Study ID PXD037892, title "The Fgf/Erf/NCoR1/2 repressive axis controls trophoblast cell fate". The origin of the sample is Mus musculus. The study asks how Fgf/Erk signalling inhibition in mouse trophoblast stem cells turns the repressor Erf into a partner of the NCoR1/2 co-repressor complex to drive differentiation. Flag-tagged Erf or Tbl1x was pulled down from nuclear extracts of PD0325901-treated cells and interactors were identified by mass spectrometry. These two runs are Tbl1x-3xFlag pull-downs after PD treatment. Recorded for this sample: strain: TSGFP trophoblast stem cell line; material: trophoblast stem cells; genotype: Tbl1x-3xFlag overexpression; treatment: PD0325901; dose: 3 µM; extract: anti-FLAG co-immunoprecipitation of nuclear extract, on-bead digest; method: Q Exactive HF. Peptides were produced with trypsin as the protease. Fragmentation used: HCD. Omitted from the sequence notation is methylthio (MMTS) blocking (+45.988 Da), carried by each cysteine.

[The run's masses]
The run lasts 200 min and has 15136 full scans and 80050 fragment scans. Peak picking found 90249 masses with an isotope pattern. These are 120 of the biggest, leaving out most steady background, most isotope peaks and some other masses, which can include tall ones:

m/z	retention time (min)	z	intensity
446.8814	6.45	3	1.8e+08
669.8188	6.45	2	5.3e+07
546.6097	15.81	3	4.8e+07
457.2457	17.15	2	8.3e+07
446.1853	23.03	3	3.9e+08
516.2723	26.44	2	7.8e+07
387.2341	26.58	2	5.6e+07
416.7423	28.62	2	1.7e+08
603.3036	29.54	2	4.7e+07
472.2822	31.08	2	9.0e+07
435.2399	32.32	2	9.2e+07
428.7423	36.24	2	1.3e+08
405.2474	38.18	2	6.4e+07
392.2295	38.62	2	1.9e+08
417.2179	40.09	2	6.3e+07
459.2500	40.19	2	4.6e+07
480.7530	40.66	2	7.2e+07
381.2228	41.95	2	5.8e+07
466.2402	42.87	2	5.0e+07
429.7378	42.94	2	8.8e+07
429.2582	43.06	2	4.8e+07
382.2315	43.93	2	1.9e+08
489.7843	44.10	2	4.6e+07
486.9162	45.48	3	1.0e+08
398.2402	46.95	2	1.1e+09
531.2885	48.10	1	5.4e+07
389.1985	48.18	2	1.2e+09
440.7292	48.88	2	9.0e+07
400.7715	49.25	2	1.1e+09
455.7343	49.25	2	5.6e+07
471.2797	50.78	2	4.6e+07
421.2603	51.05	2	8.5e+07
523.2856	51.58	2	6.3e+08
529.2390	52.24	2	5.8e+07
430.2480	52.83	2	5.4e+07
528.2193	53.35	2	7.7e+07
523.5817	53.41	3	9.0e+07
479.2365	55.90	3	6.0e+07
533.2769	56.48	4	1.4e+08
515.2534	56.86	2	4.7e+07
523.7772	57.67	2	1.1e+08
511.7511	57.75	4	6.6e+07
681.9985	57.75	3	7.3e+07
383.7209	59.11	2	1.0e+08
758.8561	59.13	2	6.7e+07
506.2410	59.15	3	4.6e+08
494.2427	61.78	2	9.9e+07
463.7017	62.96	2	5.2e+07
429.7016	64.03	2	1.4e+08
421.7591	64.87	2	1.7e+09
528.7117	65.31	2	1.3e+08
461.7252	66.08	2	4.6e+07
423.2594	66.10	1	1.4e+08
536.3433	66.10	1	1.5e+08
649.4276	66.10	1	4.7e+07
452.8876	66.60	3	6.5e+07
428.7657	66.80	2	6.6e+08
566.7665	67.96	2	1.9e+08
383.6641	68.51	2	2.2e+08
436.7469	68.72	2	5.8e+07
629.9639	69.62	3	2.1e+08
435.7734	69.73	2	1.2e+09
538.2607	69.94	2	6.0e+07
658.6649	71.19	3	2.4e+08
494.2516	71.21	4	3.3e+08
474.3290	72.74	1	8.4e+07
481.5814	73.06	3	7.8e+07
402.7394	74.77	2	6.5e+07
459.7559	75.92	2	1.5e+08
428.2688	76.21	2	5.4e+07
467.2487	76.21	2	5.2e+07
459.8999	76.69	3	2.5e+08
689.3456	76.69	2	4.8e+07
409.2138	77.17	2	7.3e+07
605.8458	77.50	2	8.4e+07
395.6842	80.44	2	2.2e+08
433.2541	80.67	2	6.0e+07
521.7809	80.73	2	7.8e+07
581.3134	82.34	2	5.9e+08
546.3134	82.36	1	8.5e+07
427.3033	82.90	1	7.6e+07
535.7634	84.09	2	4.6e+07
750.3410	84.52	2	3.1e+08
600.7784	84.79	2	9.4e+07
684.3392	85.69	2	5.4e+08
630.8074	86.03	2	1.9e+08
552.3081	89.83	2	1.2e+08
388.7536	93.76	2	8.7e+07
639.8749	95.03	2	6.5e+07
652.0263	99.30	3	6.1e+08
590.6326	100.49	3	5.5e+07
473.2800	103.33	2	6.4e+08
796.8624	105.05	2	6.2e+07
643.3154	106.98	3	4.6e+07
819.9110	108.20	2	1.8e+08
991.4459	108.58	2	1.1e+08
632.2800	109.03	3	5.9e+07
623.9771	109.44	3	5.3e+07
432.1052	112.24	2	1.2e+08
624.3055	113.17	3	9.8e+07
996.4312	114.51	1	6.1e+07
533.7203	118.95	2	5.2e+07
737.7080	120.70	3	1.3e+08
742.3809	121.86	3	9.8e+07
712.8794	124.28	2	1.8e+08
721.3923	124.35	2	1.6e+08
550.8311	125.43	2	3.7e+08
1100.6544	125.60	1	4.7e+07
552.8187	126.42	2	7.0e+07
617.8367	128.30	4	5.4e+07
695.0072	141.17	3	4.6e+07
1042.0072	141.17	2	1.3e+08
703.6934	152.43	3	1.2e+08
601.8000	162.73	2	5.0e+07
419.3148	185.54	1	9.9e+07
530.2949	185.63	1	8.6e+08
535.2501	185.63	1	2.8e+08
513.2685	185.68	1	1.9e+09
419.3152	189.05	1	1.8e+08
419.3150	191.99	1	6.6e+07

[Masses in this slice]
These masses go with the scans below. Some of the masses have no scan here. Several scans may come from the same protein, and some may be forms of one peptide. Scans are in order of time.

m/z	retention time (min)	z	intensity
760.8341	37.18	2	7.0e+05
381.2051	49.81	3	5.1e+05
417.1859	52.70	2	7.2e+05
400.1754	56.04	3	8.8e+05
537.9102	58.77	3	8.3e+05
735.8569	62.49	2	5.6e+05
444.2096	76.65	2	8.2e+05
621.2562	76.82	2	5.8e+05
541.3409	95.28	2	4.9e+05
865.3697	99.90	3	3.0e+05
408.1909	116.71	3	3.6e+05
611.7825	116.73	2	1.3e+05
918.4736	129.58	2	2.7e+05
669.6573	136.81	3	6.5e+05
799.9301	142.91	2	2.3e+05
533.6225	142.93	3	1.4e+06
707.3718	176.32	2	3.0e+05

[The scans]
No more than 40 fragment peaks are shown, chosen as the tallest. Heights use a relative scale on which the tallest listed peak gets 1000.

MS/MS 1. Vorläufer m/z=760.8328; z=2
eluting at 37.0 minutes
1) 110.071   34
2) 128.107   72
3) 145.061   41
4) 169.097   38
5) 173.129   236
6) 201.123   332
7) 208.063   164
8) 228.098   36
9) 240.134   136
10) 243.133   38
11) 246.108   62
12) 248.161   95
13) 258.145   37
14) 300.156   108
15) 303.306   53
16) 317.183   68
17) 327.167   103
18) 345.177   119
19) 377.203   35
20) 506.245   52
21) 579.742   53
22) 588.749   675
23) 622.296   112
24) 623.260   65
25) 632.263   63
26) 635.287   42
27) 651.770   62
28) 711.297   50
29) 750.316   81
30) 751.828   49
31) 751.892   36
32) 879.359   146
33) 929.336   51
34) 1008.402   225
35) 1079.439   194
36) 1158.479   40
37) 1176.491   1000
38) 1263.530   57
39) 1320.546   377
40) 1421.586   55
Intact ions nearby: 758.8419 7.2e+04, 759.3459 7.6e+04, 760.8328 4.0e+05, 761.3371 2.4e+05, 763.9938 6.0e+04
Candidate peptides:
#1 VTGSPAEEDEEETK | 99%
From: Coilin (Coil, Q5SU73)
Annotation: {"internal GS": 145.061, "internal PA": 169.097, "a_2": 173.129, "b_2": 201.123, "internal TGS-18": 228.098, "b_3-18": 240.134, "internal TGS": 246.108, "y_2": 248.161, "b_3": 258.145, "a_4": 317.183, "b_4-18": 327.167, "b_4": 345.177, "y_3": 377.203, "y_4": 506.245, "y_10-18^2+": 579.742, "y_10^2+": 588.749, "y_11-18^2+": 623.260, "y_11^2+": 632.263, "y_5": 635.287, "y_12-18^2+": 651.770, "y_13^2+": 711.297, "y_6": 750.316, "p-18^2+": 751.828, "y_7": 879.359, "y_8": 1008.402, "y_9": 1079.439, "y_10-18": 1158.479, "y_10": 1176.491, "y_11": 1263.530, "y_12": 1320.546, "y_13": 1421.586}

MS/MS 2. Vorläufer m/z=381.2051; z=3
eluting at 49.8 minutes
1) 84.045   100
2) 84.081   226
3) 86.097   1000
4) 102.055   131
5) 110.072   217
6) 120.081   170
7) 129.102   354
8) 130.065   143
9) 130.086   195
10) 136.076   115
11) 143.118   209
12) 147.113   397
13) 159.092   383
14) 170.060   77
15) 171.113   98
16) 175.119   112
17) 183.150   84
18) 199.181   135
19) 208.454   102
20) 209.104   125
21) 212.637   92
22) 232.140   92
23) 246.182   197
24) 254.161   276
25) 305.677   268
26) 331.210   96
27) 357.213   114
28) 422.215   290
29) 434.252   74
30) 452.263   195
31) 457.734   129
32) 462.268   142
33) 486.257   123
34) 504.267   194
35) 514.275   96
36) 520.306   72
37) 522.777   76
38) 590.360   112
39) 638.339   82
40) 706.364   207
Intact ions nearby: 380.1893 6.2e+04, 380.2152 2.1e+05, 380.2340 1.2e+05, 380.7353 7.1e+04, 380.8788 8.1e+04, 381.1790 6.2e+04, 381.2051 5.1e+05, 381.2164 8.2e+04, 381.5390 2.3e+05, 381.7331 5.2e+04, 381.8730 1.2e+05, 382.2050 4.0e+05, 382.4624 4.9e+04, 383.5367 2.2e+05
Candidate peptides:
#1 PRPTWEEVK | 99%
From: Protein FAM133B (Fam133b, Q9CVI2)
Annotation: {"immonium E-18": 84.045, "immonium K-17": 84.081, "immonium E": 102.055, "y_1-18": 129.102, "y_1-17": 130.086, "y_1": 147.113, "immonium W": 159.092, "y_2": 246.182, "b_2": 254.161, "y_3-18": 357.213, "b_4-18": 434.252, "b_4": 452.263, "y_4-18": 486.257, "y_4": 504.267, "y_8^2+": 522.777, "b_5": 638.339}

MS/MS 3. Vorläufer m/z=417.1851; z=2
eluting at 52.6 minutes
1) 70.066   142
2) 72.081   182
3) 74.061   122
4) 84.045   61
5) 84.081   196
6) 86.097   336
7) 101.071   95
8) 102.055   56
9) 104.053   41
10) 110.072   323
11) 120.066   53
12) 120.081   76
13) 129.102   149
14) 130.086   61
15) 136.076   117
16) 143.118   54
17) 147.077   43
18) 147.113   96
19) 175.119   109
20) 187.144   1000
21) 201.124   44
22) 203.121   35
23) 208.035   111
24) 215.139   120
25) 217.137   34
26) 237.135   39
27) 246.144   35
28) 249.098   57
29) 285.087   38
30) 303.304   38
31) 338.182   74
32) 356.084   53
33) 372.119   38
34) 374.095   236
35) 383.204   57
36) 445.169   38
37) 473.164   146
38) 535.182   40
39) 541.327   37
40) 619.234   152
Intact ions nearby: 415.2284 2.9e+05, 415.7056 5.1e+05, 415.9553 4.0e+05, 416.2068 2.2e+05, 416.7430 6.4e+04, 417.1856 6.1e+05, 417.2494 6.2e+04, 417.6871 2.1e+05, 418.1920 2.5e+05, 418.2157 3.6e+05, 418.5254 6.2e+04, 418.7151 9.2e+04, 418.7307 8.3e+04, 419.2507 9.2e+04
Candidate peptides:
#1 TICSHVQ | 40%
#2 another sequence or form | 60%
From: Large ribosomal subunit protein uL6 (Rpl9, P51410), if the peptide is right
Annotation: {"immonium V": 72.081, "a_1": 74.061, "immonium Q-17": 84.045, "immonium L/I": 86.097, "immonium Q": 101.071, "immonium H": 110.072, "y_1": 147.077, "a_2": 187.144, "b_2": 215.139, "internal HV": 237.135, "y_2": 246.144, "internal CSH-18": 356.084, "internal CSH": 374.095, "y_3": 383.204, "internal CSHV": 473.164, "y_5": 619.234}

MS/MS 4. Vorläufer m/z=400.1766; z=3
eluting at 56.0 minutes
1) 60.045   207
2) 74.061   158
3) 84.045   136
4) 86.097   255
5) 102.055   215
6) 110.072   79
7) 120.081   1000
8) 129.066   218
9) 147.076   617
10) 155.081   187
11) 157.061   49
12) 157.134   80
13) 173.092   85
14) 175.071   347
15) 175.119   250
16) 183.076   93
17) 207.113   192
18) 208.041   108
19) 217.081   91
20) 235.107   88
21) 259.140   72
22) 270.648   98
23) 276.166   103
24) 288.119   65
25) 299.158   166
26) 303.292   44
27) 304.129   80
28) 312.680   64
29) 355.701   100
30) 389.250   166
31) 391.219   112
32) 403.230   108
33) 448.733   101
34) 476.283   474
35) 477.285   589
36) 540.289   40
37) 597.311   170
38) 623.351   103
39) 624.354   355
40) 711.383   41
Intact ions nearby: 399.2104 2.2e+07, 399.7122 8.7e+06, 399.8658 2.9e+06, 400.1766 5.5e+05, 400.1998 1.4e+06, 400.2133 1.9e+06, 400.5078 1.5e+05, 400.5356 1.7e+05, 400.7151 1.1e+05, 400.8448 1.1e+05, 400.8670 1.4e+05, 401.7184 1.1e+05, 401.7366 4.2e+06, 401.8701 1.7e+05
Candidate peptides: no confident match

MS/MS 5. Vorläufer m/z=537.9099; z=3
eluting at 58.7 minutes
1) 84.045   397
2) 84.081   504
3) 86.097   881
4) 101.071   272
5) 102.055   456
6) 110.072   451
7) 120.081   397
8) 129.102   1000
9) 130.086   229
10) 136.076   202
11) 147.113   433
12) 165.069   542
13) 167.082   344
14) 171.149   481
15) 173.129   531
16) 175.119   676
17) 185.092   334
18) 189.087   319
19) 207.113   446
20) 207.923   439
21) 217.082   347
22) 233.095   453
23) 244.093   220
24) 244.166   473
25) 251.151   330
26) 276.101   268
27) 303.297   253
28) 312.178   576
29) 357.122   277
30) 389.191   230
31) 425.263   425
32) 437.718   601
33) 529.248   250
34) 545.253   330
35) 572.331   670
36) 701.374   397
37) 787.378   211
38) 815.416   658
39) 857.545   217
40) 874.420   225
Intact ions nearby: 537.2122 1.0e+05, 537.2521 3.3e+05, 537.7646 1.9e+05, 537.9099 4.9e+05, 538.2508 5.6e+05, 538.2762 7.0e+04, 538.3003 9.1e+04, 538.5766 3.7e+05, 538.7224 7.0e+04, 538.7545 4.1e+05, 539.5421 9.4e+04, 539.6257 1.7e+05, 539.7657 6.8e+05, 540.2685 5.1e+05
Candidate peptides:
#1 M(+15.99)QSFSEVELHNM(+15.99)K | 90%
From: Dystroglycan 1 (Dag1, Q62165)
Annotation: {"immonium E-18": 84.045, "immonium K-17": 84.081, "immonium L/I": 86.097, "immonium Q": 101.071, "immonium E": 102.055, "immonium H": 110.072, "immonium F": 120.081, "y_1-18": 129.102, "y_1-17": 130.086, "y_1": 147.113, "b_2": 276.101, "y_4": 545.253, "y_6": 787.378}

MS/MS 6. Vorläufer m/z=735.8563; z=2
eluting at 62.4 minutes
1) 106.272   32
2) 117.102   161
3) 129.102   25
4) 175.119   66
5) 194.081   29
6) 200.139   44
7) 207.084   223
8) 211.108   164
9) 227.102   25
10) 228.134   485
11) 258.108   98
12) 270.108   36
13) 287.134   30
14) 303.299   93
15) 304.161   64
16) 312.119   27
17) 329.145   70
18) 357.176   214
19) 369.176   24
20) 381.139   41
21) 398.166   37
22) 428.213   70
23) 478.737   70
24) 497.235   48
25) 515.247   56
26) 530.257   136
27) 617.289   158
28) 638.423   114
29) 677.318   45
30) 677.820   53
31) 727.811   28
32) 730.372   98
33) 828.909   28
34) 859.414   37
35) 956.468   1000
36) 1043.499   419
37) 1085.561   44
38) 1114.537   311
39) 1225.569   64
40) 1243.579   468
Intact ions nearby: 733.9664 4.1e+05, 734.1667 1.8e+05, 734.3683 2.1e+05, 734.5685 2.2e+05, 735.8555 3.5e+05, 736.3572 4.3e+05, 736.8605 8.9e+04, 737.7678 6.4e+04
Candidate peptides:
#1 VQEASPELSPEER | 99%
From: Cholesin (Chlsn, Q9CXL3)
Annotation: {"y_1": 175.119, "a_2": 200.139, "b_2-17": 211.108, "internal PE": 227.102, "b_2": 228.134, "internal QE": 258.108, "y_2-17": 287.134, "y_2": 304.161, "internal QEA": 329.145, "b_3": 357.176, "b_4": 428.213, "y_8^2+": 478.737, "b_5-18": 497.235, "b_5": 515.247, "y_4": 530.257, "y_5": 617.289, "y_12-18^2+": 677.318, "y_12-18^2+ isotope": 677.820, "y_6": 730.372, "y_7": 859.414, "y_8": 956.468, "y_9": 1043.499, "y_10": 1114.537, "y_11-18": 1225.569, "y_11": 1243.579}

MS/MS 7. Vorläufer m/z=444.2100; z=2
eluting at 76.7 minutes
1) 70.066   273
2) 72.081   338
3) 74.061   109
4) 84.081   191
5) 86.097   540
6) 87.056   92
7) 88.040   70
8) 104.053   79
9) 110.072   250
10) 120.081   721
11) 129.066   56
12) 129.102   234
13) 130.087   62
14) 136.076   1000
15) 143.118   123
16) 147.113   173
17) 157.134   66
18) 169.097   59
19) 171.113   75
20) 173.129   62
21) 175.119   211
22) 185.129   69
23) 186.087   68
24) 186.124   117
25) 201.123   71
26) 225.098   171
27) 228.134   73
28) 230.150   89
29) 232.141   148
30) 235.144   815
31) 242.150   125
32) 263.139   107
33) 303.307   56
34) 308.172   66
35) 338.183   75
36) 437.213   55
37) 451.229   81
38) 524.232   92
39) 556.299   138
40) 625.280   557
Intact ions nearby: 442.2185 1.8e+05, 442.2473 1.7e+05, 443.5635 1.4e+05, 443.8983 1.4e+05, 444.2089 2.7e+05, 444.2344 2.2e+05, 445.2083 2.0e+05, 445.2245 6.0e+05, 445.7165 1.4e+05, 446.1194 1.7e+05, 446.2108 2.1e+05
Candidate peptides:
#1 YVTSCLR | 85%
#2 another sequence or form | 15%
From: Bromodomain-containing protein 4 (Brd4, Q9ESU6)
Annotation: {"immonium V": 72.081, "immonium T": 74.061, "immonium L/I": 86.097, "immonium Y": 136.076, "internal VT-28": 173.129, "y_1": 175.119, "internal VT": 201.123, "a_2": 235.144, "b_2": 263.139, "y_4": 524.232, "y_5": 625.280}

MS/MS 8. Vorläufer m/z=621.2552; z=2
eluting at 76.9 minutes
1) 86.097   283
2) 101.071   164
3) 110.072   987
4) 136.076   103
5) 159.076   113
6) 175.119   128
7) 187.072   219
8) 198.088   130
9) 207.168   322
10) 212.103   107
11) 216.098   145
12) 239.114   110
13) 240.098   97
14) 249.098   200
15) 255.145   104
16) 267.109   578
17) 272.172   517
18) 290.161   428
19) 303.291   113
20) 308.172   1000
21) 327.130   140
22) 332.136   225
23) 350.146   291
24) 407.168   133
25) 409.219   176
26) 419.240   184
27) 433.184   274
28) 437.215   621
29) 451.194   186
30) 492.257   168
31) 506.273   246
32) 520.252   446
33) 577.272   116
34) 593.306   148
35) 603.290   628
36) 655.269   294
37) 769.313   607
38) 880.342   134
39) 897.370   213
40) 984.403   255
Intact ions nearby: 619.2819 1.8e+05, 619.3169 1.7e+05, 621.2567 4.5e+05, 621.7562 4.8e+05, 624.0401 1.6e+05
Candidate peptides:
#1 EGASQNCSFPR | 99%
From: Coilin (Coil, Q5SU73)
Annotation: {"immonium Q": 101.071, "a_2": 159.076, "y_1": 175.119, "b_2": 187.072, "internal GAS-18": 198.088, "internal GAS": 216.098, "b_3-18": 240.098, "y_2-17": 255.145, "y_2": 272.172, "b_4-18": 327.130, "y_3": 419.240, "y_4": 506.273, "y_5": 655.269, "y_6": 769.313, "y_7-17": 880.342, "y_7": 897.370, "y_8": 984.403}

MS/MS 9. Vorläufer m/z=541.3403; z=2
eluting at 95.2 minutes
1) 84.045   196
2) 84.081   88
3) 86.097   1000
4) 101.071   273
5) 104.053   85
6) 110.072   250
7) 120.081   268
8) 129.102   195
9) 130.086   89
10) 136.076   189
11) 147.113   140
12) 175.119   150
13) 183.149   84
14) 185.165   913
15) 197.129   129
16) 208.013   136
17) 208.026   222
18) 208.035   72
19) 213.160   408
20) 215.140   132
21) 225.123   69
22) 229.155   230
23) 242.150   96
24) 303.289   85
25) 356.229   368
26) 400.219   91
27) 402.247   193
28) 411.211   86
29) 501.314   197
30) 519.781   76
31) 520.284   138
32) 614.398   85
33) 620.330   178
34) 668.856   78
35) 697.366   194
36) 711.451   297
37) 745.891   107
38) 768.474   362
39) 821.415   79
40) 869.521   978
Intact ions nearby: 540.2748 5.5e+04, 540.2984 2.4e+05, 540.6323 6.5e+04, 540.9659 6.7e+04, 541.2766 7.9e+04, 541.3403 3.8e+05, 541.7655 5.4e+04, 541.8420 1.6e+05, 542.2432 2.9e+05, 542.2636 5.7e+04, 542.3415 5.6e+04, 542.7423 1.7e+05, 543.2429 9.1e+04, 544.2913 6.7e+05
Candidate peptides: no reliable match

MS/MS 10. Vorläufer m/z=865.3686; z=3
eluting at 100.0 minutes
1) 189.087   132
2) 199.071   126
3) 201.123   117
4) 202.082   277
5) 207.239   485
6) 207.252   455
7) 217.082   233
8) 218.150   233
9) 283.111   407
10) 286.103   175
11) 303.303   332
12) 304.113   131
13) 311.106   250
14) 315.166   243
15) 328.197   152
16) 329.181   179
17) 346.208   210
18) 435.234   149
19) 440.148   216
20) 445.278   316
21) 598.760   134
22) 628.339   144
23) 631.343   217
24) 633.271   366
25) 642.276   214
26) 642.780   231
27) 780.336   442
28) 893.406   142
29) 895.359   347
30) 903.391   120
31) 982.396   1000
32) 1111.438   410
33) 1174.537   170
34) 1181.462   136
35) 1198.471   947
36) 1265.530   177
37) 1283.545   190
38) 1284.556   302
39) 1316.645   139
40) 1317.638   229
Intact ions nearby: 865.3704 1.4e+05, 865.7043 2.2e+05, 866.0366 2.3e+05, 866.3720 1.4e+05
Candidate peptides:
#1 M(+15.99)YEDKPLSSESLSESDCGEVQAK | 99%
From: Protein FAM133B (Fam133b, Q9CVI2)
Annotation: {"internal SE-28": 189.087, "internal SE-18": 199.071, "y_2-17": 201.123, "internal SE": 217.082, "y_2": 218.150, "a_2": 283.111, "internal SSE-18": 286.103, "internal SSE": 304.113, "b_2": 311.106, "y_3-18": 328.197, "y_3-17": 329.181, "y_3": 346.208, "b_3": 440.148, "y_4": 445.278, "b_10^2+": 598.760, "y_6": 631.343, "b_11-18^2+": 633.271, "b_11^2+": 642.276, "b_11^2+ isotope": 642.780, "b_7": 893.406, "y_8": 895.359, "y_9": 982.396, "y_10": 1111.438, "y_11": 1198.471, "b_11-18": 1265.530, "b_11": 1283.545}

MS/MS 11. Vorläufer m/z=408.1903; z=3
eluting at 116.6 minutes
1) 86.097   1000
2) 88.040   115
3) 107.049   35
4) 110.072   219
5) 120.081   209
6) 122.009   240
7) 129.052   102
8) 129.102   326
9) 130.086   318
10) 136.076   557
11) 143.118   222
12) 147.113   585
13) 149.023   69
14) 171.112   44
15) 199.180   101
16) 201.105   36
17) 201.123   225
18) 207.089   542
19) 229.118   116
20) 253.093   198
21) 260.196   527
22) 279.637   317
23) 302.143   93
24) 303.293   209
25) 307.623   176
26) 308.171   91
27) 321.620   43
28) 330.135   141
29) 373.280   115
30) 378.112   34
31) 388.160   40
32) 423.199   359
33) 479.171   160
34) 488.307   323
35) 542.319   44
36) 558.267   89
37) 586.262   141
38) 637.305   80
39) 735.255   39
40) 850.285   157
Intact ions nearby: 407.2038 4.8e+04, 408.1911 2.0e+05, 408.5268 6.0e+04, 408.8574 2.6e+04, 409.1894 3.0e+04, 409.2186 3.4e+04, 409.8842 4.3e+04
Candidate peptides:
#1 GLHDYCDIIK | 99%
From: Bromodomain-containing protein 4 (Brd4, Q9ESU6)
Annotation: {"immonium L/I": 86.097, "immonium D": 88.040, "immonium H": 110.072, "y_1-18": 129.102, "y_1-17": 130.086, "immonium Y": 136.076, "a_2": 143.118, "y_1": 147.113, "b_2": 171.112, "internal DI-28": 201.123, "internal DI": 229.118, "internal HD": 253.093, "y_2": 260.196, "b_3": 308.171, "y_3": 373.280, "internal CDI": 378.112, "b_4": 423.199, "y_4": 488.307, "a_5": 558.267, "b_5": 586.262, "y_5": 637.305, "b_6": 735.255, "b_7": 850.285}

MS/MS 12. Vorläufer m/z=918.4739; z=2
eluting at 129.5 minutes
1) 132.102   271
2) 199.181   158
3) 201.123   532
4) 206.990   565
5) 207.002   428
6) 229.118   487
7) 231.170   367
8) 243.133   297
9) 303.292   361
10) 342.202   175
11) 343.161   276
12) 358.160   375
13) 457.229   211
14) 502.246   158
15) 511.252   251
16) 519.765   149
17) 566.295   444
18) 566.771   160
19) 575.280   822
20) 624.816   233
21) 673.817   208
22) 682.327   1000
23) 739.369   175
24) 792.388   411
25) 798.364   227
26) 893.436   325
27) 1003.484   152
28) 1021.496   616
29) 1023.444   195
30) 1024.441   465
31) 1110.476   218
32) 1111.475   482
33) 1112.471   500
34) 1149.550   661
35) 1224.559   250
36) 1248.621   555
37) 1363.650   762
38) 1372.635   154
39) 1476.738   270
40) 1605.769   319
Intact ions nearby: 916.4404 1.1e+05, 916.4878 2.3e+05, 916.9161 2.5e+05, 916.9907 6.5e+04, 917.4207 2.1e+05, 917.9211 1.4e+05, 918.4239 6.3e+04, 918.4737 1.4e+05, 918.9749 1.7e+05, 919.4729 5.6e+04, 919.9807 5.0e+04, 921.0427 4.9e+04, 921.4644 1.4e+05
Candidate peptides:
#1 ILSHDPETQQVDIEVL | 99%
From: Coilin (Coil, Q5SU73)
Annotation: {"y_1": 132.102, "a_2": 199.181, "internal LS": 201.123, "internal DI": 229.118, "y_2": 231.170, "internal IE": 243.133, "y_3-18": 342.202, "internal QVD": 343.161, "internal DIE": 358.160, "internal VDIE": 457.229, "b_9-18^2+": 502.246, "b_9^2+": 511.252, "b_5": 566.295, "b_10-17^2+": 566.771, "b_10^2+": 575.280, "b_11^2+": 624.816, "b_12-17^2+": 673.817, "b_12^2+": 682.327, "b_7": 792.388, "b_8": 893.436, "b_9-18": 1003.484, "b_9": 1021.496, "b_10": 1149.550, "b_11": 1248.621, "b_12": 1363.650, "b_13": 1476.738, "b_14": 1605.769}

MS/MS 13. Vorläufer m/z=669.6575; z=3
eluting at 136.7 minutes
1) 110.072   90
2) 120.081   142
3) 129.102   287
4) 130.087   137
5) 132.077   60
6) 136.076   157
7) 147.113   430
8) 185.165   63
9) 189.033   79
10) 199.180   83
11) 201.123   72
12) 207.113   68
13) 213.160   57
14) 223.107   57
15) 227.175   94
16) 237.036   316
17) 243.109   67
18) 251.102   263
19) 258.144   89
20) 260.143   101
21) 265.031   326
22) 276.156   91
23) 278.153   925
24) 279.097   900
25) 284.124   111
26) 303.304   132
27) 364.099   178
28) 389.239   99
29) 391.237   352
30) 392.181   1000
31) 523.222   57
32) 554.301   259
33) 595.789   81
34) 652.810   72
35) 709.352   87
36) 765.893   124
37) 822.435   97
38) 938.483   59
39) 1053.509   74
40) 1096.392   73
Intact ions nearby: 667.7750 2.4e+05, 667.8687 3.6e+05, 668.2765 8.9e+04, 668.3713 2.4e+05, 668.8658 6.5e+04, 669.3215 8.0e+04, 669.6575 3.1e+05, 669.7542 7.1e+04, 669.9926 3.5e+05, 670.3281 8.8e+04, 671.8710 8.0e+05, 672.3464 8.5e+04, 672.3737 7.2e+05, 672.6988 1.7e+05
Candidate peptides:
#1 DCVLIINHDTGEYVLEK | 99%
From: ELL-associated factor 1 (Eaf1, Q9D4C5)
Annotation: {"immonium H": 110.072, "y_1-18": 129.102, "y_1-17": 130.087, "immonium Y": 136.076, "y_1": 147.113, "a_2": 237.036, "y_2-18": 258.144, "b_2": 265.031, "y_2": 276.156, "b_3": 364.099, "y_3": 389.239, "internal EYV": 392.181, "y_10^2+": 595.789, "y_11^2+": 652.810, "y_12^2+": 709.352, "y_13^2+": 765.893, "y_14^2+": 822.435, "y_8": 938.483, "y_9": 1053.509}

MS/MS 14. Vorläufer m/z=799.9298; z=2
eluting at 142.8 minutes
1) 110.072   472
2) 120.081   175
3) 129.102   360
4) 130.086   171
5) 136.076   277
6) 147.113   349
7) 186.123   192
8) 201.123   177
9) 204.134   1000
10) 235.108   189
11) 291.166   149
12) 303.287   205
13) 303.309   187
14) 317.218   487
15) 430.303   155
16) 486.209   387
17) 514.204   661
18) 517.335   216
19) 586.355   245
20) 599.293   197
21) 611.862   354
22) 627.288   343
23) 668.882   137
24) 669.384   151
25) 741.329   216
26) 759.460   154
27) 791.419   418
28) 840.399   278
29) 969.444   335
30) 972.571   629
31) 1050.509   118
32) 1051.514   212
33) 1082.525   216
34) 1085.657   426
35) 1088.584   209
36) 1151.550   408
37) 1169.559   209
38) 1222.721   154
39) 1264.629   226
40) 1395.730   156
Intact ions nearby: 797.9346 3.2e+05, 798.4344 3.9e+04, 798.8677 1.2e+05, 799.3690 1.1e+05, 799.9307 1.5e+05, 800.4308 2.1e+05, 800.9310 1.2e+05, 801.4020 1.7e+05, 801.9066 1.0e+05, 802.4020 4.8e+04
Candidate peptides:
#1 DFNHINVELSLLGK | 99%
From: Large ribosomal subunit protein uL6 (Rpl9, P51410)
Annotation: {"immonium H": 110.072, "immonium F": 120.081, "y_1-18": 129.102, "y_1-17": 130.086, "y_1": 147.113, "y_2-18": 186.123, "internal LS": 201.123, "y_2": 204.134, "a_2": 235.108, "y_3": 317.218, "y_4": 430.303, "a_4": 486.209, "b_4": 514.204, "y_5": 517.335, "a_5": 599.293, "y_11^2+": 611.862, "b_5": 627.288, "y_12^2+": 668.882, "y_12^2+ isotope": 669.384, "b_6": 741.329, "y_7": 759.460, "p-17^2+": 791.419, "b_7": 840.399, "b_8": 969.444, "y_9": 972.571, "b_9": 1082.525, "y_10": 1085.657, "b_10-18": 1151.550, "b_10": 1169.559, "y_11": 1222.721, "b_11-18": 1264.629, "b_12": 1395.730}

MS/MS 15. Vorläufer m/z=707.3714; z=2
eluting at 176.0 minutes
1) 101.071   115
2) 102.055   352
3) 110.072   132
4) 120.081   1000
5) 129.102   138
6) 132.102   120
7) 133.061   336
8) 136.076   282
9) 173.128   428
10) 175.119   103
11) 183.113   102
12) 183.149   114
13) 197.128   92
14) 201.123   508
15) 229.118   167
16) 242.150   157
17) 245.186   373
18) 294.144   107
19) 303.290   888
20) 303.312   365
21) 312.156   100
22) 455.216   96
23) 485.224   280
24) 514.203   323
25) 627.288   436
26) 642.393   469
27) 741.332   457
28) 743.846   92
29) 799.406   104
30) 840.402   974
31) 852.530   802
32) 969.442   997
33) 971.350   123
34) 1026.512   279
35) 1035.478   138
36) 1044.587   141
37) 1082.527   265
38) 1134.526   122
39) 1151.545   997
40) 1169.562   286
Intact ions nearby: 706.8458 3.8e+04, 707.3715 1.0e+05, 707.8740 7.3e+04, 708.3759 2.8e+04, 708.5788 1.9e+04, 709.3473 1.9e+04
Relative to scan 14, this peptide measures about 185.12 Da lighter. The peaks in common include scan 14's b_4, b_5, b_6, b_7, b_8, b_9 and b_10. Moved by the same mass: scan 14's y_3 to 132.102 (y_1 here), y_4 to 245.186 (y_2 here).
Candidate peptides:
#1 DFNHINVELSLL | 99%
From: Large ribosomal subunit protein uL6 (Rpl9, P51410)
Annotation: {"immonium E": 102.055, "immonium H": 110.072, "immonium F": 120.081, "y_1": 132.102, "internal LS-28": 173.128, "internal LS-18": 183.113, "internal LS": 201.123, "internal VE": 229.118, "y_2": 245.186, "b_8^2+": 485.224, "b_4": 514.203, "b_5": 627.288, "b_6": 741.332, "b_7": 840.402, "b_8": 969.442, "b_9": 1082.527, "b_10-18": 1151.545, "b_10": 1169.562}

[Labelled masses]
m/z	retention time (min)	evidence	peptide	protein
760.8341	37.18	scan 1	VTGSPAEEDEEETK	Coil
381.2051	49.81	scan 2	PRPTWEEVK	Fam133b
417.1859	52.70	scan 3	TICSHVQ (only a guess)	Rpl9, if the peptide is right
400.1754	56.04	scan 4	unknown	-
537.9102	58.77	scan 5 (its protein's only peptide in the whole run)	M(+15.99)QSFSEVELHNM(+15.99)K	Dag1 (rests on one peptide)
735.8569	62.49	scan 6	VQEASPELSPEER	Chlsn
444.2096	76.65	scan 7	YVTSCLR	Brd4
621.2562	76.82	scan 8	EGASQNCSFPR	Coil
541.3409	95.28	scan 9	unknown	-
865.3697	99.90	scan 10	M(+15.99)YEDKPLSSESLSESDCGEVQAK	Fam133b
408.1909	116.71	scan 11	GLHDYCDIIK	Brd4
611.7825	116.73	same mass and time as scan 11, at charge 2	GLHDYCDIIK	Brd4
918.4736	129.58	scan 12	ILSHDPETQQVDIEVL	Coil
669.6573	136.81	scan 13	DCVLIINHDTGEYVLEK	Eaf1
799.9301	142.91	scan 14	DFNHINVELSLLGK	Rpl9
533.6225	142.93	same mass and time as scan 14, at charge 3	DFNHINVELSLLGK	Rpl9
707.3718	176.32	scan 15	DFNHINVELSLL	Rpl9

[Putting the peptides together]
- Scans 1, 8 and 12: 3 peptides of Coilin (Coil, Q5SU73). These scans cover residues 168-181, 210-220 and 497-512 of its 570 residues.
- Scans 2 and 10: 2 peptides of Protein FAM133B (Fam133b, Q9CVI2). These scans cover residues 37-45 and 183-205 of its 245 residues.
- Scans 7 and 11: 2 peptides of Bromodomain-containing protein 4 (Brd4, Q9ESU6). These scans cover residues 387-396 and 671-677 of its 1400 residues.
- Scans 14 and 15: 2 peptides of Large ribosomal subunit protein uL6 (Rpl9, P51410). These scans cover residues 37-50 of its 192 residues. Scan 3 may belong here too.